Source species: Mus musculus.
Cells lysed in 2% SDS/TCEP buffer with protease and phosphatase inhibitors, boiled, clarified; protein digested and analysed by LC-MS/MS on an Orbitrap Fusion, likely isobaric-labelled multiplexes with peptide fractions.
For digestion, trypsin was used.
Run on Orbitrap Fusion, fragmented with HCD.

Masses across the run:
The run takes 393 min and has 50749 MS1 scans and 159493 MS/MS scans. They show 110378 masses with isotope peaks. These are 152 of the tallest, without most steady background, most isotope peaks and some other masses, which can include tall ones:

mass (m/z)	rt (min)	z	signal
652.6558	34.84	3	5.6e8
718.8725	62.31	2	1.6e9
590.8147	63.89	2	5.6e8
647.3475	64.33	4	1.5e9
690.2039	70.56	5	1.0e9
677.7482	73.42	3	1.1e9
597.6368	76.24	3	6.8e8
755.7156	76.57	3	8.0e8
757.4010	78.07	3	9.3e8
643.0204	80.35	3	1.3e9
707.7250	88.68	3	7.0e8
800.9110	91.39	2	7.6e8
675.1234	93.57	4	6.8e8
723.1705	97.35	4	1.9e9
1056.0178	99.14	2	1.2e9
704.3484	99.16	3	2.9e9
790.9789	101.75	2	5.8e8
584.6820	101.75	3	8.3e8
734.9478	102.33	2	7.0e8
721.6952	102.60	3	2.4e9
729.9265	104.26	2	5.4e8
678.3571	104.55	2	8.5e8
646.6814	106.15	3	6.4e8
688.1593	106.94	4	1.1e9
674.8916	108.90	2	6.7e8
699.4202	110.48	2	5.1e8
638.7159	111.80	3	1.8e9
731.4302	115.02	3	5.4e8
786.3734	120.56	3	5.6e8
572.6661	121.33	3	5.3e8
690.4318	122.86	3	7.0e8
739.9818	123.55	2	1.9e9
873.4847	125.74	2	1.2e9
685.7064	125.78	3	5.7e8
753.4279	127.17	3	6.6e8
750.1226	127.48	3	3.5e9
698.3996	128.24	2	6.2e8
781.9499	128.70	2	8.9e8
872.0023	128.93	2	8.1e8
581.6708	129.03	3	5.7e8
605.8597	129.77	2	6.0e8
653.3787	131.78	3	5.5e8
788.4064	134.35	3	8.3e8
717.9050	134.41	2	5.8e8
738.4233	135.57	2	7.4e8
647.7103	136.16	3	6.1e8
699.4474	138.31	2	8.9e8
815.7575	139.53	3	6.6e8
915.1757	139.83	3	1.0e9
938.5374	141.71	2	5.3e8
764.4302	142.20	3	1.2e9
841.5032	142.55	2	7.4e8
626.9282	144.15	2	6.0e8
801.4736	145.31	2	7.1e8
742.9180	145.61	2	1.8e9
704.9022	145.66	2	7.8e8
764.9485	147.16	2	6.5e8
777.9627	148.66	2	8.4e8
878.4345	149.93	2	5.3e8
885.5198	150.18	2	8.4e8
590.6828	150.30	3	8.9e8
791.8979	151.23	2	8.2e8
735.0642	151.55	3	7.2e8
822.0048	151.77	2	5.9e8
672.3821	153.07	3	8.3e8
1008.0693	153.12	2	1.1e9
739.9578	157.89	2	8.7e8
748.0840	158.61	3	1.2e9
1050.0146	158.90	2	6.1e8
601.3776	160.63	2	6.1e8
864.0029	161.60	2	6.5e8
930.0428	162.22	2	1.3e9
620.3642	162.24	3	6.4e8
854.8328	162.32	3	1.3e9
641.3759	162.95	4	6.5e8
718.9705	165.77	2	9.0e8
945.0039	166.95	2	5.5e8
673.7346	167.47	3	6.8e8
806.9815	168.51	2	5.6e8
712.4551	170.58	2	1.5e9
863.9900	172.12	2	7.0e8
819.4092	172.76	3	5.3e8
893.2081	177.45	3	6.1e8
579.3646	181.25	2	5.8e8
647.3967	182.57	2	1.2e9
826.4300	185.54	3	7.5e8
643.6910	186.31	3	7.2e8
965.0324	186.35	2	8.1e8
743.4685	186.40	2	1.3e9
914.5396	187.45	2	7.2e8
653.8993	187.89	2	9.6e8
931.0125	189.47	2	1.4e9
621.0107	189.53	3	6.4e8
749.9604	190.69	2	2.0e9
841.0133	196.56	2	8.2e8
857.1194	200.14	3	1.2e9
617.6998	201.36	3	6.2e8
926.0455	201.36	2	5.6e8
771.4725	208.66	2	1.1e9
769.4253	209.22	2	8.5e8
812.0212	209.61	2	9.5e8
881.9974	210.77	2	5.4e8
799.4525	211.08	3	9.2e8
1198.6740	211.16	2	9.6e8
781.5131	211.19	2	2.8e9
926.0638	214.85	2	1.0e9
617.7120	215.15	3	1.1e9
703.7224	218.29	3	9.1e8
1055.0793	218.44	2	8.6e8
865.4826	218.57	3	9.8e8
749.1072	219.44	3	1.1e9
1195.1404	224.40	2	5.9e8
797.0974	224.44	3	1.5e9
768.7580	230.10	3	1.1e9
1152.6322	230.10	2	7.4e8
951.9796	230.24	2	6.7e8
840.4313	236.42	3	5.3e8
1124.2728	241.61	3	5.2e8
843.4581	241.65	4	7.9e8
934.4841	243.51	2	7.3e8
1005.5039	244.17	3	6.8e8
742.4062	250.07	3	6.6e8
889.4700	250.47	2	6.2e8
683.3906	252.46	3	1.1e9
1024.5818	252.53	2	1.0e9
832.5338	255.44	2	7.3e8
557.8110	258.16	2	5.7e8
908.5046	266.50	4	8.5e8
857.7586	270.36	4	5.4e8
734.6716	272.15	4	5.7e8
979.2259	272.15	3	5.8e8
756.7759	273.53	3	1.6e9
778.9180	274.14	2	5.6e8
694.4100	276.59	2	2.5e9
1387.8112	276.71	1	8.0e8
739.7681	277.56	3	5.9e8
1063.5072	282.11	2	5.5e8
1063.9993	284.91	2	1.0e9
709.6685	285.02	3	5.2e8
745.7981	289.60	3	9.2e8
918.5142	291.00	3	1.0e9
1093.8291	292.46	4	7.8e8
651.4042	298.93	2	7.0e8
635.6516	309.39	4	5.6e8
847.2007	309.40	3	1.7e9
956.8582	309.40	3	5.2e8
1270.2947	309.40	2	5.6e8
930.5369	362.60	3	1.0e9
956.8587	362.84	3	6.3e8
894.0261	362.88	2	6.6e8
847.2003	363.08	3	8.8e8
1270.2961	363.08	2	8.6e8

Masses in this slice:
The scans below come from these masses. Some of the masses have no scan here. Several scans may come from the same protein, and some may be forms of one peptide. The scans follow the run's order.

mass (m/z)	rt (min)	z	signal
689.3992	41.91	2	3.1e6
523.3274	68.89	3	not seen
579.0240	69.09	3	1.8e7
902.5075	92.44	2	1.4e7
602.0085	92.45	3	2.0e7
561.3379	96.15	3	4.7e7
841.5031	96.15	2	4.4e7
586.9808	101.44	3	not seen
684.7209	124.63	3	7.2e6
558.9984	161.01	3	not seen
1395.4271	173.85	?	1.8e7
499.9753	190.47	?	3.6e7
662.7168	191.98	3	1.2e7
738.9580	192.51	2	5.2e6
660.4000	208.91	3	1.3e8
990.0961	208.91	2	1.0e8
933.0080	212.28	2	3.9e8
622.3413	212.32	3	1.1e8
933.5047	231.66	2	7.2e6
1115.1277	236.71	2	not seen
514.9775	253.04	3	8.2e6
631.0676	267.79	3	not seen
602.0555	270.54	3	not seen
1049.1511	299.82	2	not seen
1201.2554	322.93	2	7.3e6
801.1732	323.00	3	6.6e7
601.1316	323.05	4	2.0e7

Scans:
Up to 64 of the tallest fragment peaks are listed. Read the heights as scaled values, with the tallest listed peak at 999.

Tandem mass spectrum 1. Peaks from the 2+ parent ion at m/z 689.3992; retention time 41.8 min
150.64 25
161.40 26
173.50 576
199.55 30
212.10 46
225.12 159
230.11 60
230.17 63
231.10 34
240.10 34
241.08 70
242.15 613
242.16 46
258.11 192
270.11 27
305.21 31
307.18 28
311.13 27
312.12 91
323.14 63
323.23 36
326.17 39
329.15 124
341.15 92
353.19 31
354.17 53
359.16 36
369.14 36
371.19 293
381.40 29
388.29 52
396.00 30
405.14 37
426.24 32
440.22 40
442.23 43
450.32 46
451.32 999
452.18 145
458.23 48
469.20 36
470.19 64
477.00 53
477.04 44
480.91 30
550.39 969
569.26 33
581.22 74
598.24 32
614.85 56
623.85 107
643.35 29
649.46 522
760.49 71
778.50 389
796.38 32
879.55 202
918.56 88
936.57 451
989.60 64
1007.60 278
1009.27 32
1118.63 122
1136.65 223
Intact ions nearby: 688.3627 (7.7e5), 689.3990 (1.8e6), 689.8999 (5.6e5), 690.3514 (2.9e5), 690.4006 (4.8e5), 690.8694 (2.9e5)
Best hit: IQEAGTEVVK(tmtpro)
How sure: confident
Peaks accounted for:
150.64 25 ?
161.40 26 ?
173.50 576 ?
199.55 30 ?
212.10 46 int AGT-H2O
225.12 159 b2-NH3
230.11 60 int AGT
230.17 63 ?
231.10 34 int TE
240.10 34 int QE-H2O
241.08 70 ?
242.15 613 b2
242.16 46 ?
258.11 192 int QE
270.11 27 ?
305.21 31 intact tag
307.18 28 ?
311.13 27 int QEA-H2O
312.12 91 ?
323.14 63 ?
323.23 36 ?
326.17 39 ?
329.15 124 int QEA
341.15 92 ?
353.19 31 b3-H2O
354.17 53 b3-NH3
359.16 36 int EAGT
369.14 36 ?
371.19 293 b3
381.40 29 ?
388.29 52 ?
396.00 30 ?
405.14 37 ?
426.24 32 ?
440.22 40 ?
442.23 43 b4
450.32 46 ?
451.32 999 y1
452.18 145 ?
458.23 48 ?
469.20 36 ?
470.19 64 ?
477.00 53 ?
477.04 44 ?
480.91 30 ?
550.39 969 y2
569.26 33 ?
581.22 74 ?
598.24 32 ?
614.85 56 ?
623.85 107 y9-H2O 2+
643.35 29 ?
649.46 522 y3
760.49 71 y4-H2O
778.50 389 y4
796.38 32 ?
879.55 202 y5
918.56 88 y6-H2O
936.57 451 y6
989.60 64 y7-H2O
1007.60 278 y7
1009.27 32 ?
1118.63 122 y8-H2O
1136.65 223 y8

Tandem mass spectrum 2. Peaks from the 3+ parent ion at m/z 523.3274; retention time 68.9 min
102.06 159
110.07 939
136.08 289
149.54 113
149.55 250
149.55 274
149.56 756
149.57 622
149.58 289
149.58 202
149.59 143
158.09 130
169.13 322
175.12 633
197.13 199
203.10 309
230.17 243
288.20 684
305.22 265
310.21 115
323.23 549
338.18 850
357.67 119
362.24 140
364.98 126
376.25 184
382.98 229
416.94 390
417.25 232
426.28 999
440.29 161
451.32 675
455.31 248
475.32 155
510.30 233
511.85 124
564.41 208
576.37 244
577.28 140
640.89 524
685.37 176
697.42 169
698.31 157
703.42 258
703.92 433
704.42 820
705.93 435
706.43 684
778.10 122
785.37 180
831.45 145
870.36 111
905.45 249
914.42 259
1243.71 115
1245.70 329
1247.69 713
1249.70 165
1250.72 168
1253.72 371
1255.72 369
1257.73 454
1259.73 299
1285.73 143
Best hit: (tmtpro)-K(tmtpro)ATIEELR
How sure: confident
Peaks accounted for:
102.06 159 imm E
110.07 939 ?
136.08 289 ?
149.54 113 ?
149.55 250 ?
149.55 274 ?
149.56 756 ?
149.57 622 ?
149.58 289 ?
149.58 202 ?
149.59 143 ?
158.09 130 y1-NH3
169.13 322 ?
175.12 633 y1
197.13 199 ?
203.10 309 ?
230.17 243 ?
288.20 684 y2
305.22 265 intact tag
310.21 115 ?
323.23 549 ?
338.18 850 ?
357.67 119 ?
362.24 140 ?
364.98 126 ?
376.25 184 ?
382.98 229 ?
416.94 390 ?
417.25 232 y3
426.28 999 ?
440.29 161 ?
451.32 675 ?
455.31 248 b3 2+
475.32 155 ?
510.30 233 ?
511.85 124 b4 2+
564.41 208 ?
576.37 244 b5 2+
577.28 140 ?
640.89 524 b6 2+
685.37 176 ?
697.42 169 ?
698.31 157 ?
703.42 258 ?
703.92 433 ?
704.42 820 ?
705.93 435 ?
706.43 684 ?
778.10 122 ?
785.37 180 ?
831.45 145 y7
870.36 111 ?
905.45 249 ?
914.42 259 ?
1243.71 115 ?
1245.70 329 ?
1247.69 713 ?
1249.70 165 ?
1250.72 168 ?
1253.72 371 ?
1255.72 369 ?
1257.73 454 ?
1259.73 299 ?
1285.73 143 ?

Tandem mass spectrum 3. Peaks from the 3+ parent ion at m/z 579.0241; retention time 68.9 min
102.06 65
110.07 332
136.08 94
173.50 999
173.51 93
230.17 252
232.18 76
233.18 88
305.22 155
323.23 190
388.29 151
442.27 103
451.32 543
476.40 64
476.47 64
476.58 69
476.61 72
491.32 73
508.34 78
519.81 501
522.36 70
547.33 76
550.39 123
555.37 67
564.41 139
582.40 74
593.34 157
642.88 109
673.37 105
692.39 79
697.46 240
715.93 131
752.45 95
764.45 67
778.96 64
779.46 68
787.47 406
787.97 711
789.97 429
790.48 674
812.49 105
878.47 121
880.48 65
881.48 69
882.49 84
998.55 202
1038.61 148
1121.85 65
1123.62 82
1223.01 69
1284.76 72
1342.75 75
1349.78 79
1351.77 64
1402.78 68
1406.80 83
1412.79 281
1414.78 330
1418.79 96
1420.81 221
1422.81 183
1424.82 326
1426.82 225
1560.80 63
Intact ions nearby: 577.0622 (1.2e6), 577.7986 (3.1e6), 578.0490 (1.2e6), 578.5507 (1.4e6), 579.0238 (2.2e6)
Best hit: (tmtpro)-K(tmtpro)GEDFVK(tmtpro)
How sure: confident
Peaks accounted for:
102.06 65 imm E
110.07 332 ?
136.08 94 ?
173.50 999 ?
173.51 93 ?
230.17 252 ?
232.18 76 ?
233.18 88 ?
305.22 155 intact tag
323.23 190 ?
388.29 151 ?
442.27 103 ?
451.32 543 y1
476.40 64 ?
476.47 64 ?
476.58 69 ?
476.61 72 ?
491.32 73 ?
508.34 78 ?
519.81 501 b4 2+
522.36 70 ?
547.33 76 ?
550.39 123 y2
555.37 67 ?
564.41 139 ?
582.40 74 ?
593.34 157 b5 2+
642.88 109 b6 2+
673.37 105 ?
692.39 79 ?
697.46 240 y3
715.93 131 ?
752.45 95 ?
764.45 67 ?
778.96 64 ?
779.46 68 ?
787.47 406 ?
787.97 711 ?
789.97 429 ?
790.48 674 ?
812.49 105 y4
878.47 121 ?
880.48 65 ?
881.48 69 ?
882.49 84 ?
998.55 202 y6
1038.61 148 b4
1121.85 65 ?
1123.62 82 ?
1223.01 69 ?
1284.76 72 b6
1342.75 75 ?
1349.78 79 ?
1351.77 64 ?
1402.78 68 ?
1406.80 83 ?
1412.79 281 ?
1414.78 330 ?
1418.79 96 ?
1420.81 221 ?
1422.81 183 ?
1424.82 326 ?
1426.82 225 ?
1560.80 63 ?

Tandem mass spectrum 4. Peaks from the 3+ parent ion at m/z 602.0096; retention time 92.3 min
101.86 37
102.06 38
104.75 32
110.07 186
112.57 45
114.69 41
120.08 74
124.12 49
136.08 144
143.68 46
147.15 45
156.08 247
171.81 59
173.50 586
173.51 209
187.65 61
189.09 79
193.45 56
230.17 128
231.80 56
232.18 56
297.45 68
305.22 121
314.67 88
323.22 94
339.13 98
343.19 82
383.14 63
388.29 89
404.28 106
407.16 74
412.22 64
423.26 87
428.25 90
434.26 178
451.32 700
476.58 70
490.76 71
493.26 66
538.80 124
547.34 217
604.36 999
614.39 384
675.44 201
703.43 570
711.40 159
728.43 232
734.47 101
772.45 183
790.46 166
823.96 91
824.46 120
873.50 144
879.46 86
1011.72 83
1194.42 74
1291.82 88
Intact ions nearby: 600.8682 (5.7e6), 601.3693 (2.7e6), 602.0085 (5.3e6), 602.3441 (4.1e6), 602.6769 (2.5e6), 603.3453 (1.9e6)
Best hit: (tmtpro)-ELGVSTNANYK(tmtpro)
How sure: confident
Peaks accounted for:
101.86 37 ?
102.06 38 imm E
104.75 32 ?
110.07 186 ?
112.57 45 ?
114.69 41 ?
120.08 74 ?
124.12 49 ?
136.08 144 imm Y
143.68 46 ?
147.15 45 ?
156.08 247 ?
171.81 59 ?
173.50 586 ?
173.51 209 ?
187.65 61 ?
189.09 79 int ST
193.45 56 ?
230.17 128 ?
231.80 56 ?
232.18 56 ?
297.45 68 ?
305.22 121 intact tag
314.67 88 ?
323.22 94 ?
339.13 98 ?
343.19 82 ?
383.14 63 ?
388.29 89 ?
404.28 106 ?
407.16 74 ?
412.22 64 ?
423.26 87 ?
428.25 90 ?
434.26 178 b1
451.32 700 y1
476.58 70 ?
490.76 71 ?
493.26 66 ?
538.80 124 ?
547.34 217 b2
604.36 999 b3
614.39 384 y2
675.44 201 a4
703.43 570 b4
711.40 159 y3-NH3
728.43 232 y3
734.47 101 ?
772.45 183 b5-H2O
790.46 166 b5
823.96 91 ?
824.46 120 ?
873.50 144 b6-H2O
879.46 86 ?
1011.72 83 ?
1194.42 74 ?
1291.82 88 ?

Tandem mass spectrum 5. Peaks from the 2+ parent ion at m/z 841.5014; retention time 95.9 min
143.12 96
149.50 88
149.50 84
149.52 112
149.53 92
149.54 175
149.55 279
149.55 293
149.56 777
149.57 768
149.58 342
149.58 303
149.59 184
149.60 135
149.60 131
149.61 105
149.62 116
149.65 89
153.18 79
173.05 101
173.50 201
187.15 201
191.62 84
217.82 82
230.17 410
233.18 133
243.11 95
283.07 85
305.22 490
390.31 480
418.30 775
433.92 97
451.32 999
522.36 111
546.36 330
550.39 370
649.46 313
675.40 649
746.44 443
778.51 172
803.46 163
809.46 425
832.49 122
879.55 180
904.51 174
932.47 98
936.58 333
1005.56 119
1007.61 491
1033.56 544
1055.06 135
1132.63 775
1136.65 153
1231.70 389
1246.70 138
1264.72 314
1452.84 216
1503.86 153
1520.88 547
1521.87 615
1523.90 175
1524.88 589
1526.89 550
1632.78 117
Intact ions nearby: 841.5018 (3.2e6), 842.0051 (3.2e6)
Relative to scan 1, the neutral mass is about 304.20 Da heavier. Recurring here: scan 1's y1, y2, y3, y4, y5, y6, y7 and y8. Moved by the same mass: that scan's b2 to 546.36, b3 to 675.40, b4 to 746.44.
Best hit: (tmtpro)-IQEAGTEVVK(tmtpro)
How sure: confident
Peaks accounted for:
143.12 96 ?
149.50 88 ?
149.50 84 ?
149.52 112 ?
149.53 92 ?
149.54 175 ?
149.55 279 ?
149.55 293 ?
149.56 777 ?
149.57 768 ?
149.58 342 ?
149.58 303 ?
149.59 184 ?
149.60 135 ?
149.60 131 ?
149.61 105 ?
149.62 116 ?
149.65 89 ?
153.18 79 ?
173.05 101 ?
173.50 201 ?
187.15 201 ?
191.62 84 ?
217.82 82 ?
230.17 410 ?
233.18 133 ?
243.11 95 ?
283.07 85 ?
305.22 490 intact tag
390.31 480 a1
418.30 775 b1
433.92 97 ?
451.32 999 y1
522.36 111 ?
546.36 330 b2
550.39 370 y2
649.46 313 y3
675.40 649 b3
746.44 443 b4
778.51 172 y4
803.46 163 b5
809.46 425 ?
832.49 122 ?
879.55 180 y5
904.51 174 b6
932.47 98 ?
936.58 333 y6
1005.56 119 a7
1007.61 491 y7
1033.56 544 b7
1055.06 135 ?
1132.63 775 b8
1136.65 153 y8
1231.70 389 b9
1246.70 138 y9-H2O
1264.72 314 y9
1452.84 216 ?
1503.86 153 ?
1520.88 547 ?
1521.87 615 ?
1523.90 175 ?
1524.88 589 ?
1526.89 550 ?
1632.78 117 ?

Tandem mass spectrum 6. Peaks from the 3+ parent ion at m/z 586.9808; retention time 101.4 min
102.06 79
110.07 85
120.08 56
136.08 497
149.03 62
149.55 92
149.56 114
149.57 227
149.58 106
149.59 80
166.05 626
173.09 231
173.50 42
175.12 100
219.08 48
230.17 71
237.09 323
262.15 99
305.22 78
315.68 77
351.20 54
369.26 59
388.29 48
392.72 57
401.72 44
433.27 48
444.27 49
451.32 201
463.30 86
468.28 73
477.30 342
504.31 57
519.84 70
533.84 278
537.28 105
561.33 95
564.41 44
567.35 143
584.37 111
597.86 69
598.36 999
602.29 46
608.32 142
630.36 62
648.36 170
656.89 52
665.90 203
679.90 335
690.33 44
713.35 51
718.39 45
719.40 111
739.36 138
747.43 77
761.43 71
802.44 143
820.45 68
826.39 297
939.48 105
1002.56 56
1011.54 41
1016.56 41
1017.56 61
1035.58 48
Best hit: (tmtpro)-AGAGSATLSMAYAGAR
How sure: fairly confident
Peaks accounted for:
102.06 79 ?
110.07 85 ?
120.08 56 ?
136.08 497 imm Y
149.03 62 ?
149.55 92 ?
149.56 114 ?
149.57 227 ?
149.58 106 ?
149.59 80 ?
166.05 626 ?
173.09 231 ?
173.50 42 ?
175.12 100 y1
219.08 48 ?
230.17 71 ?
237.09 323 ?
262.15 99 ?
305.22 78 intact tag
315.68 77 ?
351.20 54 ?
369.26 59 ?
388.29 48 ?
392.72 57 ?
401.72 44 ?
433.27 48 b2
444.27 49 ?
451.32 201 ?
463.30 86 ?
468.28 73 ?
477.30 342 ?
504.31 57 b3
519.84 70 ?
533.84 278 ?
537.28 105 y5
561.33 95 b4
564.41 44 ?
567.35 143 ?
584.37 111 ?
597.86 69 ?
598.36 999 ?
602.29 46 ?
608.32 142 y6
630.36 62 b5-H2O
648.36 170 b5
656.89 52 ?
665.90 203 ?
679.90 335 ?
690.33 44 ?
713.35 51 ?
718.39 45 ?
719.40 111 b6
739.36 138 y7
747.43 77 ?
761.43 71 ?
802.44 143 b7-H2O
820.45 68 b7
826.39 297 y8
939.48 105 y9
1002.56 56 b9-H2O
1011.54 41 ?
1016.56 41 ?
1017.56 61 ?
1035.58 48 ?

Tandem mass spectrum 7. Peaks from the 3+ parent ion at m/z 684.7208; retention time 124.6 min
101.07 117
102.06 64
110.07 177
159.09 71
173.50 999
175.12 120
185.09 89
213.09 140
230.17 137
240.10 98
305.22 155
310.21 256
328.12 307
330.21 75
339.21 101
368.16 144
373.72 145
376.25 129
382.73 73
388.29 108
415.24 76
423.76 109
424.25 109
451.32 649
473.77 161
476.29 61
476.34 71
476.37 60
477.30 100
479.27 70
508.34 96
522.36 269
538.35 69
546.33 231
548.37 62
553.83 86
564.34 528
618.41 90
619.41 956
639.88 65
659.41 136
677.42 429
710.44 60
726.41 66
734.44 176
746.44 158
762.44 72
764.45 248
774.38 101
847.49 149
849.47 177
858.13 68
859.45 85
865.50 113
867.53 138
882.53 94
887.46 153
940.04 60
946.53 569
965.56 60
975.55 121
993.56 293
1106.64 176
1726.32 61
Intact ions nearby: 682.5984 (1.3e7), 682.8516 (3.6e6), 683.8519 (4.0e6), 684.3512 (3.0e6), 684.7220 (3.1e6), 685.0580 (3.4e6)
Best hit: (tmtpro)-ATSISTQLPDDPAK(tmtpro)
How sure: confident
Peaks accounted for:
101.07 117 imm Q
102.06 64 ?
110.07 177 ?
159.09 71 ?
173.50 999 ?
175.12 120 ?
185.09 89 int PD-CO
213.09 140 int PD
230.17 137 ?
240.10 98 ?
305.22 155 intact tag
310.21 256 y3 2+
328.12 307 int PDD
330.21 75 ?
339.21 101 ?
368.16 144 ?
373.72 145 ?
376.25 129 b1
382.73 73 ?
388.29 108 ?
415.24 76 ?
423.76 109 ?
424.25 109 ?
451.32 649 y1
473.77 161 y6 2+
476.29 61 ?
476.34 71 ?
476.37 60 ?
477.30 100 b2
479.27 70 ?
508.34 96 ?
522.36 269 y2
538.35 69 ?
546.33 231 b3-H2O
548.37 62 ?
553.83 86 ?
564.34 528 b3
618.41 90 ?
619.41 956 y3
639.88 65 ?
659.41 136 b4-H2O
677.42 429 b4
710.44 60 ?
726.41 66 ?
734.44 176 y4
746.44 158 b5-H2O
762.44 72 ?
764.45 248 b5
774.38 101 ?
847.49 149 b6-H2O
849.47 177 y5
858.13 68 ?
859.45 85 ?
865.50 113 b6
867.53 138 ?
882.53 94 ?
887.46 153 ?
940.04 60 ?
946.53 569 y6
965.56 60 a7
975.55 121 b7-H2O
993.56 293 b7
1106.64 176 b8
1726.32 61 ?

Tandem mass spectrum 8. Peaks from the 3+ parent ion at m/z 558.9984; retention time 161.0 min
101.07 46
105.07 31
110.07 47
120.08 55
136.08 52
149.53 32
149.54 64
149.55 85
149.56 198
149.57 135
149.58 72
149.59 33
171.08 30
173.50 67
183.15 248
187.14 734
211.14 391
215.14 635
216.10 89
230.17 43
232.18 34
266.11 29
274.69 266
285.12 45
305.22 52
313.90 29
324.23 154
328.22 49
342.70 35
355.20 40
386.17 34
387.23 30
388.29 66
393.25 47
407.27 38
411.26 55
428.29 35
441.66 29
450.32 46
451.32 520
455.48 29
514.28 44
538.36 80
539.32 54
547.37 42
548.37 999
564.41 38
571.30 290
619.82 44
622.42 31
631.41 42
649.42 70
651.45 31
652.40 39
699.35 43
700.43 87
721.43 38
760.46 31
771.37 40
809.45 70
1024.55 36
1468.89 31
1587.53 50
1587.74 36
Best hit: TIIPLISQC(cam)TPK(tmtpro)
How sure: confident
Peaks accounted for:
101.07 46 imm Q
105.07 31 ?
110.07 47 ?
120.08 55 ?
136.08 52 ?
149.53 32 ?
149.54 64 ?
149.55 85 ?
149.56 198 ?
149.57 135 ?
149.58 72 ?
149.59 33 ?
171.08 30 ?
173.50 67 ?
183.15 248 int IP-CO
187.14 734 a2
211.14 391 int IP
215.14 635 b2
216.10 89 int SQ
230.17 43 ?
232.18 34 ?
266.11 29 ?
274.69 266 y2 2+
285.12 45 ?
305.22 52 intact tag
313.90 29 ?
324.23 154 int IIP
328.22 49 b3
342.70 35 ?
355.20 40 ?
386.17 34 ?
387.23 30 ?
388.29 66 ?
393.25 47 ?
407.27 38 b4-H2O
411.26 55 int PLIS
428.29 35 ?
441.66 29 ?
450.32 46 ?
451.32 520 y1
455.48 29 ?
514.28 44 ?
538.36 80 b5
539.32 54 int PLISQ
547.37 42 ?
548.37 999 y2
564.41 38 ?
571.30 290 ?
619.82 44 ?
622.42 31 ?
631.41 42 y3-H2O
649.42 70 y3
651.45 31 b6
652.40 39 ?
699.35 43 int PLISQC(cam)
700.43 87 ?
721.43 38 ?
760.46 31 ?
771.37 40 ?
809.45 70 y4
1024.55 36 y6
1468.89 31 ?
1587.53 50 ?
1587.74 36 ?

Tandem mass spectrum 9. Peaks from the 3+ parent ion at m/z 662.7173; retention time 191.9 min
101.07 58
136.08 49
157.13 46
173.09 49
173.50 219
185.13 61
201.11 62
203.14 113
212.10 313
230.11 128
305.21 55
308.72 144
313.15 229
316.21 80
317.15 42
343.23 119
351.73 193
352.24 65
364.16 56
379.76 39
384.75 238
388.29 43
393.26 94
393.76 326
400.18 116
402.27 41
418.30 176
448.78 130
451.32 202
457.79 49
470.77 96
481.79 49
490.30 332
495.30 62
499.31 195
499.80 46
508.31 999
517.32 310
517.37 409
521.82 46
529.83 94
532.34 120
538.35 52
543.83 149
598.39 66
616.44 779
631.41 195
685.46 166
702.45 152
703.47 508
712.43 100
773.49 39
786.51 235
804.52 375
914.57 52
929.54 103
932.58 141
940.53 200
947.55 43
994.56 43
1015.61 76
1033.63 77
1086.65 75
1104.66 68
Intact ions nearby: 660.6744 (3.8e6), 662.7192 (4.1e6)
Best hit: (tmtpro)-GIGVAASSVPMNFK(tmtpro)
How sure: fairly confident
Peaks accounted for:
101.07 58 ?
136.08 49 ?
157.13 46 ?
173.09 49 ?
173.50 219 ?
185.13 61 ?
201.11 62 ?
203.14 113 ?
212.10 313 ?
230.11 128 ?
305.21 55 intact tag
308.72 144 ?
313.15 229 ?
316.21 80 ?
317.15 42 ?
343.23 119 ?
351.73 193 ?
352.24 65 ?
364.16 56 ?
379.76 39 ?
384.75 238 ?
388.29 43 ?
393.26 94 ?
393.76 326 ?
400.18 116 ?
402.27 41 ?
418.30 176 ?
448.78 130 ?
451.32 202 y1
457.79 49 ?
470.77 96 y5 2+
481.79 49 ?
490.30 332 ?
495.30 62 ?
499.31 195 ?
499.80 46 ?
508.31 999 ?
517.32 310 ?
517.37 409 ?
521.82 46 ?
529.83 94 ?
532.34 120 b3
538.35 52 ?
543.83 149 ?
598.39 66 y2
616.44 779 ?
631.41 195 b4
685.46 166 ?
702.45 152 b5
703.47 508 ?
712.43 100 y3
773.49 39 b6
786.51 235 ?
804.52 375 ?
914.57 52 ?
929.54 103 b8-H2O
932.58 141 ?
940.53 200 y5
947.55 43 b8
994.56 43 ?
1015.61 76 ?
1033.63 77 ?
1086.65 75 ?
1104.66 68 ?

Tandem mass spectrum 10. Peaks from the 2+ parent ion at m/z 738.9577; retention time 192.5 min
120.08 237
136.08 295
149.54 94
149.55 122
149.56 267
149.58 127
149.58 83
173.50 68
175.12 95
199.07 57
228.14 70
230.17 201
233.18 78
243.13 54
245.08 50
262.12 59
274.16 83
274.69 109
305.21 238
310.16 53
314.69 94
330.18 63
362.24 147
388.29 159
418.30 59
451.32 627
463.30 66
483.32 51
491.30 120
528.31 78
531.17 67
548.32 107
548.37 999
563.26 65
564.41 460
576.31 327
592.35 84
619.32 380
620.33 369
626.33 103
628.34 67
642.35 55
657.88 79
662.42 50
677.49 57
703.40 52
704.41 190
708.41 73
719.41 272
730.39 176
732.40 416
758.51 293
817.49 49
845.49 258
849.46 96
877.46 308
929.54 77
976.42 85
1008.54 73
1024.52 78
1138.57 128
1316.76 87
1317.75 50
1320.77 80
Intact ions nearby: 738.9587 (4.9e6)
Best hit: (tmtpro)-WEVPLPK(tmtpro)
How sure: fairly confident
Peaks accounted for:
120.08 237 ?
136.08 295 ?
149.54 94 ?
149.55 122 ?
149.56 267 ?
149.58 127 ?
149.58 83 ?
173.50 68 ?
175.12 95 ?
199.07 57 ?
228.14 70 ?
230.17 201 ?
233.18 78 ?
243.13 54 ?
245.08 50 ?
262.12 59 ?
274.16 83 ?
274.69 109 ?
305.21 238 intact tag
310.16 53 ?
314.69 94 ?
330.18 63 ?
362.24 147 ?
388.29 159 ?
418.30 59 ?
451.32 627 y1
463.30 66 a1
483.32 51 ?
491.30 120 b1
528.31 78 ?
531.17 67 ?
548.32 107 ?
548.37 999 y2
563.26 65 ?
564.41 460 ?
576.31 327 ?
592.35 84 a2
619.32 380 ?
620.33 369 b2
626.33 103 ?
628.34 67 ?
642.35 55 ?
657.88 79 ?
662.42 50 ?
677.49 57 ?
703.40 52 ?
704.41 190 ?
708.41 73 ?
719.41 272 b3
730.39 176 ?
732.40 416 ?
758.51 293 y4
817.49 49 ?
845.49 258 ?
849.46 96 ?
877.46 308 ?
929.54 77 b5
976.42 85 ?
1008.54 73 ?
1024.52 78 ?
1138.57 128 ?
1316.76 87 ?
1317.75 50 ?
1320.77 80 ?

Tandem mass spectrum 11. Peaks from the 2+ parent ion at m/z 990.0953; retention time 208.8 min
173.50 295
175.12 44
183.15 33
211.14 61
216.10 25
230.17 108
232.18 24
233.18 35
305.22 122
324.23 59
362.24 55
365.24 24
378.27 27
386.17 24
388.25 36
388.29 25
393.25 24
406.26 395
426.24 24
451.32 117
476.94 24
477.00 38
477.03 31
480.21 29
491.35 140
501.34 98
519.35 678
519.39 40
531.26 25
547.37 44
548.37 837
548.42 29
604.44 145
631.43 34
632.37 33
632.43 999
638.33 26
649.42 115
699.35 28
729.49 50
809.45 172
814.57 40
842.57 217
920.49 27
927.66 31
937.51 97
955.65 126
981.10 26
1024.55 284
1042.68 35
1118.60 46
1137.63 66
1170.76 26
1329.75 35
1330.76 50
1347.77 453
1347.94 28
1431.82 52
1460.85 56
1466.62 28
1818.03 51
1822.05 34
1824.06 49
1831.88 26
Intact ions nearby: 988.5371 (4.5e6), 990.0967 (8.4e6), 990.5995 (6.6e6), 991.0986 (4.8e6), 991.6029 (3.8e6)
Relative to scan 8, this peptide measures about 304.20 Da heavier. Recurring here: scan 8's y1, y2, y3, y4 and y6. Shifted by that mass: that scan's b2 to 519.35, b3 to 632.43, b5 to 842.57, b6 to 955.65.
Best hit: (tmtpro)-TIIPLISQC(cam)TPK(tmtpro)
How sure: confident
Peaks accounted for:
173.50 295 ?
175.12 44 ?
183.15 33 int IP-CO
211.14 61 int IP
216.10 25 int SQ
230.17 108 ?
232.18 24 ?
233.18 35 ?
305.22 122 intact tag
324.23 59 int IIP
362.24 55 ?
365.24 24 ?
378.27 27 a1
386.17 24 ?
388.25 36 ?
388.29 25 ?
393.25 24 ?
406.26 395 b1
426.24 24 ?
451.32 117 y1
476.94 24 ?
477.00 38 ?
477.03 31 ?
480.21 29 ?
491.35 140 a2
501.34 98 b2-H2O
519.35 678 b2
519.39 40 ?
531.26 25 ?
547.37 44 ?
548.37 837 y2
548.42 29 ?
604.44 145 a3
631.43 34 ?
632.37 33 ?
632.43 999 b3
638.33 26 ?
649.42 115 y3
699.35 28 ?
729.49 50 b4
809.45 172 y4
814.57 40 a5
842.57 217 b5
920.49 27 y5-NH3
927.66 31 a6
937.51 97 y5
955.65 126 b6
981.10 26 parent-H2O 2+
1024.55 284 y6
1042.68 35 b7
1118.60 46 ?
1137.63 66 y7
1170.76 26 b8
1329.75 35 y9-H2O
1330.76 50 y9-H2O M+1
1347.77 453 y9
1347.94 28 ?
1431.82 52 b10
1460.85 56 y10
1466.62 28 ?
1818.03 51 ?
1822.05 34 ?
1824.06 49 ?
1831.88 26 ?

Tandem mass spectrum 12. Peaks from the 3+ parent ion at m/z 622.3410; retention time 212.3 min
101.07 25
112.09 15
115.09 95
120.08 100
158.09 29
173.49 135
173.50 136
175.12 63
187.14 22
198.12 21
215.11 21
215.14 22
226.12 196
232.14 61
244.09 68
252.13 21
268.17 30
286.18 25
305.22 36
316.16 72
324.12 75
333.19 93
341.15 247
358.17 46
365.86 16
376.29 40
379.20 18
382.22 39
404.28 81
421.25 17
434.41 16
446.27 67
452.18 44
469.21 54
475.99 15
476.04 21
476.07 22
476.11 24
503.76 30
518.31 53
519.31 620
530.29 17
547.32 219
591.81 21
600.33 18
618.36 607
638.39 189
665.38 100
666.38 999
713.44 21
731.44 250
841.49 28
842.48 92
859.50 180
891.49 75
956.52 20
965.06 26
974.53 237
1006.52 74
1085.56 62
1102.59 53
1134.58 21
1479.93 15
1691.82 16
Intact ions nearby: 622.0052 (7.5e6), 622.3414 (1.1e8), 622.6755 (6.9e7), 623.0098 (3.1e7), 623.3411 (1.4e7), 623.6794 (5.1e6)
Best hit: (tmtpro)-VDFPQDQLATLTGR
How sure: confident
Peaks accounted for:
101.07 25 imm Q
112.09 15 imm R-NH3
115.09 95 ?
120.08 100 imm F
158.09 29 y1-NH3
173.49 135 ?
173.50 136 ?
175.12 63 y1
187.14 22 int TL-CO
198.12 21 int PQ-CO
215.11 21 y2-NH3
215.14 22 int TL
226.12 196 int PQ
232.14 61 y2
244.09 68 int QD
252.13 21 ?
268.17 30 int LAT-H2O
286.18 25 int LAT
305.22 36 intact tag
316.16 72 y3-NH3
324.12 75 ?
333.19 93 y3
341.15 247 int PQD
358.17 46 ?
365.86 16 ?
376.29 40 a1
379.20 18 ?
382.22 39 ?
404.28 81 b1
421.25 17 y8-H2O 2+
434.41 16 ?
446.27 67 y4
452.18 44 ?
469.21 54 int PQDQ
475.99 15 ?
476.04 21 ?
476.07 22 ?
476.11 24 ?
503.76 30 ?
518.31 53 ?
519.31 620 b2
530.29 17 y5-NH3
547.32 219 y5
591.81 21 y11-NH3 2+
600.33 18 y11 2+
618.36 607 y6
638.39 189 a3
665.38 100 ?
666.38 999 b3
713.44 21 y7-H2O
731.44 250 y7
841.49 28 y8-H2O
842.48 92 y8-NH3
859.50 180 y8
891.49 75 b5
956.52 20 y9-H2O
965.06 26 ?
974.53 237 y9
1006.52 74 b6
1085.56 62 y10-NH3
1102.59 53 y10
1134.58 21 b7
1479.93 15 ?
1691.82 16 ?

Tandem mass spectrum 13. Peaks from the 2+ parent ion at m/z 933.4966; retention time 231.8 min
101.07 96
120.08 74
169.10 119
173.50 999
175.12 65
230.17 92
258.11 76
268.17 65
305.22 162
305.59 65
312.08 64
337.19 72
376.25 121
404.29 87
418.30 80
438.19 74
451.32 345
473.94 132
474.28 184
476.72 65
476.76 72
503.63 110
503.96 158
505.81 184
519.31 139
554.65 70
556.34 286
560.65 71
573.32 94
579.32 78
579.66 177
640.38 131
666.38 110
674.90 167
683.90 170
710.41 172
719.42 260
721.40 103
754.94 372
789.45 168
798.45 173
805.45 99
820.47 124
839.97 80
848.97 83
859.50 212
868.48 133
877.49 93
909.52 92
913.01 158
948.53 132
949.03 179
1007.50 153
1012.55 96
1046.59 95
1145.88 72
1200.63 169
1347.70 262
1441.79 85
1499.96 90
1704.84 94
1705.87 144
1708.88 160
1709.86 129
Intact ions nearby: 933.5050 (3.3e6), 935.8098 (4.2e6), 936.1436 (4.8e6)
Against scan 12, the neutral mass is about 0.98 Da heavier. Recurring here: that scan's b1, b2, b3, y1 and y8. Shifted by that mass: scan 12's b6 to 1007.50.
Best hit: (tmtpro)-VDFPQ(deam)DQLATLTGR
How sure: tentative
Peaks accounted for:
101.07 96 imm Q
120.08 74 imm F
169.10 119 ?
173.50 999 ?
175.12 65 y1
230.17 92 ?
258.11 76 ?
268.17 65 ?
305.22 162 intact tag
305.59 65 ?
312.08 64 ?
337.19 72 ?
376.25 121 ?
404.29 87 b1
418.30 80 ?
438.19 74 ?
451.32 345 ?
473.94 132 ?
474.28 184 ?
476.72 65 ?
476.76 72 ?
503.63 110 ?
503.96 158 ?
505.81 184 ?
519.31 139 b2
554.65 70 ?
556.34 286 ?
560.65 71 ?
573.32 94 ?
579.32 78 ?
579.66 177 ?
640.38 131 ?
666.38 110 b3
674.90 167 ?
683.90 170 ?
710.41 172 ?
719.42 260 ?
721.40 103 ?
754.94 372 ?
789.45 168 ?
798.45 173 ?
805.45 99 ?
820.47 124 ?
839.97 80 ?
848.97 83 ?
859.50 212 y8
868.48 133 ?
877.49 93 ?
909.52 92 ?
913.01 158 ?
948.53 132 ?
949.03 179 ?
1007.50 153 b6
1012.55 96 ?
1046.59 95 ?
1145.88 72 ?
1200.63 169 y11
1347.70 262 y12
1441.79 85 ?
1499.96 90 ?
1704.84 94 ?
1705.87 144 ?
1708.88 160 ?
1709.86 129 ?

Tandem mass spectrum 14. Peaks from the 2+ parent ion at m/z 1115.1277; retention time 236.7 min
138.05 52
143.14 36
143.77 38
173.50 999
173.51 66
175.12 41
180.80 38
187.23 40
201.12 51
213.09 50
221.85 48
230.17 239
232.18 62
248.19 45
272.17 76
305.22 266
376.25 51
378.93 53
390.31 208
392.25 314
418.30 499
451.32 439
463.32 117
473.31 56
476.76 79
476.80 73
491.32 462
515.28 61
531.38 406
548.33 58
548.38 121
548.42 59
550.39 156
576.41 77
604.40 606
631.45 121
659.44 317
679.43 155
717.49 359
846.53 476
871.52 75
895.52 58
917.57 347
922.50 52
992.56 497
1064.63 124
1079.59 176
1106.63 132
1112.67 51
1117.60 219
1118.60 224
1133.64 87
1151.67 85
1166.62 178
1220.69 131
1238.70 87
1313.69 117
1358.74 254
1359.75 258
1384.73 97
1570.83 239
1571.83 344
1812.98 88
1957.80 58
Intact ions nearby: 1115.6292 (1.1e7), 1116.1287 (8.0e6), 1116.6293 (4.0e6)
Best hit: (tmtpro)-LLQPDLQPVSASQLYPR
How sure: fairly confident
Peaks accounted for:
138.05 52 ?
143.14 36 ?
143.77 38 ?
173.50 999 ?
173.51 66 ?
175.12 41 y1
180.80 38 ?
187.23 40 ?
201.12 51 ?
213.09 50 ?
221.85 48 ?
230.17 239 ?
232.18 62 ?
248.19 45 ?
272.17 76 y2
305.22 266 intact tag
376.25 51 ?
378.93 53 ?
390.31 208 a1
392.25 314 ?
418.30 499 b1
451.32 439 ?
463.32 117 ?
473.31 56 ?
476.76 79 ?
476.80 73 ?
491.32 462 ?
515.28 61 ?
531.38 406 b2
548.33 58 ?
548.38 121 ?
548.42 59 ?
550.39 156 ?
576.41 77 ?
604.40 606 ?
631.45 121 a3
659.44 317 b3
679.43 155 ?
717.49 359 ?
846.53 476 ?
871.52 75 b5
895.52 58 ?
917.57 347 ?
922.50 52 ?
992.56 497 ?
1064.63 124 ?
1079.59 176 ?
1106.63 132 parent-NH3 2+
1112.67 51 b7
1117.60 219 y10
1118.60 224 y10 M+1
1133.64 87 ?
1151.67 85 ?
1166.62 178 ?
1220.69 131 ?
1238.70 87 ?
1313.69 117 ?
1358.74 254 y12
1359.75 258 y12 M+1
1384.73 97 ?
1570.83 239 y14
1571.83 344 y14 M+1
1812.98 88 ?
1957.80 58 ?

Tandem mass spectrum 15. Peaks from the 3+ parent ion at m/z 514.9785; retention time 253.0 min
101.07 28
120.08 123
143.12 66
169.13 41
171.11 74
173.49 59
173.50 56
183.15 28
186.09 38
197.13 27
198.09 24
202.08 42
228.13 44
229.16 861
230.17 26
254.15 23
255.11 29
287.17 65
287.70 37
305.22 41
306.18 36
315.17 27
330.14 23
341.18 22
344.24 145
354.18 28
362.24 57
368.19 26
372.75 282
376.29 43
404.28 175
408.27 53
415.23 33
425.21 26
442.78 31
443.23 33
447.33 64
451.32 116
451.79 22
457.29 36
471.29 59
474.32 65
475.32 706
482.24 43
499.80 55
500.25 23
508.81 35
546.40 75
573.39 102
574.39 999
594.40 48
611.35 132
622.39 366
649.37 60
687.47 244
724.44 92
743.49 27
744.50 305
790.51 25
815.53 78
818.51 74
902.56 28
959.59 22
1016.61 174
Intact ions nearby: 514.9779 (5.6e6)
Best hit: (tmtpro)-VAVLGASGGIGQPL
How sure: confident
Peaks accounted for:
101.07 28 imm Q
120.08 123 ?
143.12 66 int AV-CO
169.13 41 ?
171.11 74 int AV
173.49 59 ?
173.50 56 ?
183.15 28 ?
186.09 38 int GQ
197.13 27 ?
198.09 24 ?
202.08 42 int SGG
228.13 44 int GGI
229.16 861 y2
230.17 26 ?
254.15 23 ?
255.11 29 ?
287.17 65 ?
287.70 37 ?
305.22 41 intact tag
306.18 36 ?
315.17 27 int SGGI
330.14 23 ?
341.18 22 ?
344.24 145 ?
354.18 28 ?
362.24 57 ?
368.19 26 ?
372.75 282 ?
376.29 43 a1
404.28 175 b1
408.27 53 ?
415.23 33 ?
425.21 26 ?
442.78 31 ?
443.23 33 ?
447.33 64 a2
451.32 116 ?
451.79 22 ?
457.29 36 ?
471.29 59 ?
474.32 65 ?
475.32 706 b2
482.24 43 ?
499.80 55 ?
500.25 23 ?
508.81 35 ?
546.40 75 a3
573.39 102 ?
574.39 999 b3
594.40 48 ?
611.35 132 ?
622.39 366 ?
649.37 60 ?
687.47 244 b4
724.44 92 ?
743.49 27 ?
744.50 305 b5
790.51 25 ?
815.53 78 b6
818.51 74 ?
902.56 28 b7
959.59 22 b8
1016.61 174 b9

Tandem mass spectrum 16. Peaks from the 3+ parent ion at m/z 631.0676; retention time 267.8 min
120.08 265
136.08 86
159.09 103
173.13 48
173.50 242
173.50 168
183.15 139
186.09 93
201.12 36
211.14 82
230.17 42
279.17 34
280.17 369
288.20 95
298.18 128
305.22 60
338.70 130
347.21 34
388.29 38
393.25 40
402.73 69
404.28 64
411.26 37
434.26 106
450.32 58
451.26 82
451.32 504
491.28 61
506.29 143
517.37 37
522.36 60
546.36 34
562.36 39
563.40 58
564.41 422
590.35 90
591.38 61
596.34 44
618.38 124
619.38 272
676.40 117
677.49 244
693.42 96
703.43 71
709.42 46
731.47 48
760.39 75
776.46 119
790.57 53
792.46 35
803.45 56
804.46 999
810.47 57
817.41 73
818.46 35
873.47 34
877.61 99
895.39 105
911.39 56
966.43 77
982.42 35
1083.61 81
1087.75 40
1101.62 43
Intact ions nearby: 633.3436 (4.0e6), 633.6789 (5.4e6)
Best hit: (tmtpro)-SGGIGQPLSLLLK(tmtpro)
How sure: confident
Peaks accounted for:
120.08 265 ?
136.08 86 ?
159.09 103 ?
173.13 48 int LS-CO
173.50 242 ?
173.50 168 ?
183.15 139 int PL-CO
186.09 93 int GQ
201.12 36 int LS
211.14 82 int PL
230.17 42 ?
279.17 34 ?
280.17 369 int PLS-H2O
288.20 95 ?
298.18 128 int PLS
305.22 60 intact tag
338.70 130 ?
347.21 34 ?
388.29 38 ?
393.25 40 ?
402.73 69 ?
404.28 64 ?
411.26 37 int PLSL
434.26 106 ?
450.32 58 ?
451.26 82 ?
451.32 504 y1
491.28 61 ?
506.29 143 b3
517.37 37 ?
522.36 60 ?
546.36 34 ?
562.36 39 ?
563.40 58 ?
564.41 422 y2
590.35 90 ?
591.38 61 a4
596.34 44 ?
618.38 124 ?
619.38 272 b4
676.40 117 b5
677.49 244 y3
693.42 96 ?
703.43 71 ?
709.42 46 ?
731.47 48 ?
760.39 75 ?
776.46 119 a6
790.57 53 y4
792.46 35 ?
803.45 56 ?
804.46 999 b6
810.47 57 ?
817.41 73 ?
818.46 35 ?
873.47 34 ?
877.61 99 y5
895.39 105 ?
911.39 56 ?
966.43 77 ?
982.42 35 ?
1083.61 81 b9-H2O
1087.75 40 y7
1101.62 43 b9

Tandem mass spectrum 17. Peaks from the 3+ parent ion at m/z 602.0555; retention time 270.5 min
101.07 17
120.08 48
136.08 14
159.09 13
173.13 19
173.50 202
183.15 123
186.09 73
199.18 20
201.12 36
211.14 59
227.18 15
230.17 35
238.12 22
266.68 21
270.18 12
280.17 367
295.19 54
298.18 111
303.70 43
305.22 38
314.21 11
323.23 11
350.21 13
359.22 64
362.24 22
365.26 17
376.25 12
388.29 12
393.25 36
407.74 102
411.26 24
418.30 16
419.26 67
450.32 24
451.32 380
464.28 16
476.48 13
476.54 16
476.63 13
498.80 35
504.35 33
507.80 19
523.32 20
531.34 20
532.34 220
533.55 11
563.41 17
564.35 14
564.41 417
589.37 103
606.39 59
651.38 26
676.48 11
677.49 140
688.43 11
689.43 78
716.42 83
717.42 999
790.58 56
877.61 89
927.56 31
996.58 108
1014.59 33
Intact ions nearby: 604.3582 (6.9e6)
Compared with scan 16, this peptide measures about 87.04 Da lighter. The peaks in common include that scan's y1, y2, y3, y4 and y5. Shifted by that mass: scan 16's b3 to 419.26 (b2 here), b4 to 532.34 (b3 here), b5 to 589.37 (b4 here), b6 to 717.42 (b5 here), b9 to 1014.59 (b8 here).
Best hit: (tmtpro)-GGIGQPLSLLLK(tmtpro)
How sure: confident
Peaks accounted for:
101.07 17 imm Q
120.08 48 ?
136.08 14 ?
159.09 13 ?
173.13 19 int LS-CO
173.50 202 ?
183.15 123 int PL-CO
186.09 73 int GQ
199.18 20 int LL-CO
201.12 36 int LS
211.14 59 int PL
227.18 15 int LL
230.17 35 ?
238.12 22 ?
266.68 21 ?
270.18 12 ?
280.17 367 int PLS-H2O
295.19 54 ?
298.18 111 int PLS
303.70 43 ?
305.22 38 intact tag
314.21 11 int LSL
323.23 11 ?
350.21 13 ?
359.22 64 ?
362.24 22 b1
365.26 17 ?
376.25 12 ?
388.29 12 ?
393.25 36 ?
407.74 102 ?
411.26 24 int PLSL
418.30 16 ?
419.26 67 b2
450.32 24 ?
451.32 380 y1
464.28 16 ?
476.48 13 ?
476.54 16 ?
476.63 13 ?
498.80 35 ?
504.35 33 a3
507.80 19 ?
523.32 20 ?
531.34 20 ?
532.34 220 b3
533.55 11 ?
563.41 17 ?
564.35 14 ?
564.41 417 y2
589.37 103 b4
606.39 59 ?
651.38 26 ?
676.48 11 ?
677.49 140 y3
688.43 11 ?
689.43 78 a5
716.42 83 ?
717.42 999 b5
790.58 56 y4
877.61 89 y5
927.56 31 b7
996.58 108 b8-H2O
1014.59 33 b8

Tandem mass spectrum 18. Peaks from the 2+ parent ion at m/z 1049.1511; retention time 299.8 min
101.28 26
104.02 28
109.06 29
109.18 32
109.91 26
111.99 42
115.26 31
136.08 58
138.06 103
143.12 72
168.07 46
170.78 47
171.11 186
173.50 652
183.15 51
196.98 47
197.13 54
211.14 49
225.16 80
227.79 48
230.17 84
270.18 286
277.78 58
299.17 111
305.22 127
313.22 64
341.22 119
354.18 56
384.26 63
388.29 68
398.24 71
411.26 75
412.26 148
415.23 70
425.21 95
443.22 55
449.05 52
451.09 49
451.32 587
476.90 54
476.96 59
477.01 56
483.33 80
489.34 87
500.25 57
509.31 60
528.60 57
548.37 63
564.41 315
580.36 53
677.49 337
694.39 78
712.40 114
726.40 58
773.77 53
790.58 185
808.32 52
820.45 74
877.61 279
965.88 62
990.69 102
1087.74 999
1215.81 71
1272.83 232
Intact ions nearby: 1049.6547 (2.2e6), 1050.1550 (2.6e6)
Relative to scan 16, the neutral mass is about 206.11 Da heavier. The peaks in common include that scan's y1, y2, y3, y4, y5 and y7. Moved by the same mass: that scan's b3 to 712.40 (b9 here).
Best hit: VAVLGASGGIGQPLSLLLK(tmtpro)
How sure: confident
Peaks accounted for:
101.28 26 ?
104.02 28 ?
109.06 29 ?
109.18 32 ?
109.91 26 ?
111.99 42 ?
115.26 31 ?
136.08 58 ?
138.06 103 ?
143.12 72 a2
168.07 46 ?
170.78 47 ?
171.11 186 b2
173.50 652 ?
183.15 51 int PL-CO
196.98 47 ?
197.13 54 ?
211.14 49 int PL
225.16 80 ?
227.79 48 ?
230.17 84 ?
270.18 286 b3
277.78 58 ?
299.17 111 int IGQ
305.22 127 intact tag
313.22 64 ?
341.22 119 int AVLG
354.18 56 ?
384.26 63 ?
388.29 68 ?
398.24 71 ?
411.26 75 int PLSL
412.26 148 ?
415.23 70 ?
425.21 95 ?
443.22 55 ?
449.05 52 ?
451.09 49 ?
451.32 587 y1
476.90 54 ?
476.96 59 ?
477.01 56 ?
483.33 80 ?
489.34 87 ?
500.25 57 ?
509.31 60 ?
528.60 57 ?
548.37 63 ?
564.41 315 y2
580.36 53 ?
677.49 337 y3
694.39 78 b9-H2O
712.40 114 b9
726.40 58 ?
773.77 53 ?
790.58 185 y4
808.32 52 ?
820.45 74 ?
877.61 279 y5
965.88 62 ?
990.69 102 y6
1087.74 999 y7
1215.81 71 y8
1272.83 232 y9

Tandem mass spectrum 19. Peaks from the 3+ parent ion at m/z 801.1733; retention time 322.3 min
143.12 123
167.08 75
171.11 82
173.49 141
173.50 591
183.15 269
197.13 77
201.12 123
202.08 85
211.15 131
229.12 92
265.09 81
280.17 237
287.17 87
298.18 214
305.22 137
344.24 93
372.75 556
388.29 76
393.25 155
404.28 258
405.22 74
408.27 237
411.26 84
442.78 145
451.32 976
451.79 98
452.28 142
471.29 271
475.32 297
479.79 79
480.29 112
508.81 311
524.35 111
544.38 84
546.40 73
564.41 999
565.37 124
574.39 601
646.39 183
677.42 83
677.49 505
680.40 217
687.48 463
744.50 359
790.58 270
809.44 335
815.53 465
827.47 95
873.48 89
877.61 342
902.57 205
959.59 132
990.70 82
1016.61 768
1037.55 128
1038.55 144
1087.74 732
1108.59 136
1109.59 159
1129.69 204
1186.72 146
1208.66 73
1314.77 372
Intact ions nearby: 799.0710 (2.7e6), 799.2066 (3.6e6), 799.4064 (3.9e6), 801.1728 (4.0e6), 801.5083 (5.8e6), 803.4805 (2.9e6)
Relative to scan 18, the neutral mass is about 304.21 Da heavier. Recurring here: scan 18's y1, y2, y3, y4, y5, y6 and y7. Shifted by that mass: scan 18's b2 to 475.32, b3 to 574.39, b9 to 1016.61.
Best hit: (tmtpro)-VAVLGASGGIGQPLSLLLK(tmtpro)
How sure: confident
Peaks accounted for:
143.12 123 int AV-CO
167.08 75 ?
171.11 82 int AV
173.49 141 ?
173.50 591 ?
183.15 269 int PL-CO
197.13 77 ?
201.12 123 int LS
202.08 85 int SGG
211.15 131 int PL
229.12 92 ?
265.09 81 ?
280.17 237 int PLS-H2O
287.17 87 ?
298.18 214 int PLS
305.22 137 intact tag
344.24 93 ?
372.75 556 ?
388.29 76 ?
393.25 155 ?
404.28 258 b1
405.22 74 ?
408.27 237 ?
411.26 84 int PLSL
442.78 145 ?
451.32 976 y1
451.79 98 ?
452.28 142 ?
471.29 271 ?
475.32 297 b2
479.79 79 ?
480.29 112 ?
508.81 311 ?
524.35 111 int PLSLL
544.38 84 y7 2+
546.40 73 a3
564.41 999 y2
565.37 124 ?
574.39 601 b3
646.39 183 ?
677.42 83 ?
677.49 505 y3
680.40 217 ?
687.48 463 b4
744.50 359 b5
790.58 270 y4
809.44 335 ?
815.53 465 b6
827.47 95 ?
873.48 89 ?
877.61 342 y5
902.57 205 b7
959.59 132 b8
990.70 82 y6
1016.61 768 b9
1037.55 128 ?
1038.55 144 ?
1087.74 732 y7
1108.59 136 ?
1109.59 159 ?
1129.69 204 b10
1186.72 146 b11
1208.66 73 ?
1314.77 372 b12

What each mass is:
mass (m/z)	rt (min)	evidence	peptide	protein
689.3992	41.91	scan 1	IQEAGTEVVK(tmtpro)	Mdh2
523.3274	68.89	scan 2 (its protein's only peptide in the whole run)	(tmtpro)-K(tmtpro)ATIEELR	Uhrf2 (rests on one peptide)
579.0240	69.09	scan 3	(tmtpro)-K(tmtpro)GEDFVK(tmtpro)	Mdh2
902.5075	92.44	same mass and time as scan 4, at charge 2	(tmtpro)-ELGVSTNANYK(tmtpro)	Ublcp1
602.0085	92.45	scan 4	(tmtpro)-ELGVSTNANYK(tmtpro)	Ublcp1
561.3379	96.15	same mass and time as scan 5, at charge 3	(tmtpro)-IQEAGTEVVK(tmtpro)	Mdh2
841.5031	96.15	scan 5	(tmtpro)-IQEAGTEVVK(tmtpro)	Mdh2
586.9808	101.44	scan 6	(tmtpro)-AGAGSATLSMAYAGAR	Mdh2
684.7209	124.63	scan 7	(tmtpro)-ATSISTQLPDDPAK(tmtpro)	Dctn4
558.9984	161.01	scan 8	TIIPLISQC(cam)TPK(tmtpro)	Mdh2
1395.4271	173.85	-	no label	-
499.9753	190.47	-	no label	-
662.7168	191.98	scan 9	(tmtpro)-GIGVAASSVPMNFK(tmtpro)	Tfip11
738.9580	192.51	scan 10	(tmtpro)-WEVPLPK(tmtpro)	Nsa2
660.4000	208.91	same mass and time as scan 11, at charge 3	(tmtpro)-TIIPLISQC(cam)TPK(tmtpro)	Mdh2
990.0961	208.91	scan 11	(tmtpro)-TIIPLISQC(cam)TPK(tmtpro)	Mdh2
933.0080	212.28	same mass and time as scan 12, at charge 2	(tmtpro)-VDFPQDQLATLTGR	Mdh2
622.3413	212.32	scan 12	(tmtpro)-VDFPQDQLATLTGR	Mdh2
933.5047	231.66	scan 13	(tmtpro)-VDFPQ(deam)DQLATLTGR (uncertain)	Mdh2, if the peptide is right
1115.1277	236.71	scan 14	(tmtpro)-LLQPDLQPVSASQLYPR	Dctn4
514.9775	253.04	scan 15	(tmtpro)-VAVLGASGGIGQPL	Mdh2
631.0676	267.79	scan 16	(tmtpro)-SGGIGQPLSLLLK(tmtpro)	Mdh2
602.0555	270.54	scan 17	(tmtpro)-GGIGQPLSLLLK(tmtpro)	Mdh2
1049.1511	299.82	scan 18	VAVLGASGGIGQPLSLLLK(tmtpro)	Mdh2
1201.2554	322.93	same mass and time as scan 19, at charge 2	(tmtpro)-VAVLGASGGIGQPLSLLLK(tmtpro)	Mdh2
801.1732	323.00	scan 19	(tmtpro)-VAVLGASGGIGQPLSLLLK(tmtpro)	Mdh2
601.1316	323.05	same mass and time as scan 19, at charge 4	(tmtpro)-VAVLGASGGIGQPLSLLLK(tmtpro)	Mdh2

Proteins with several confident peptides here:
- Scans 1, 3, 5, 6, 8, 11, 12, 15, 16, 17, 18 and 19: 9 peptides of Malate dehydrogenase, mitochondrial (Mdh2, P08249). These scans cover residues 27-45, 204-239, 242-257 and 329-335 of its 338 residues. Scan 13 may belong here too.
- Scans 7 and 14: 2 peptides of Dynactin subunit 4 (Dctn4, Q8CBY8). These scans cover residues 87-100 and 256-272 of its 467 residues.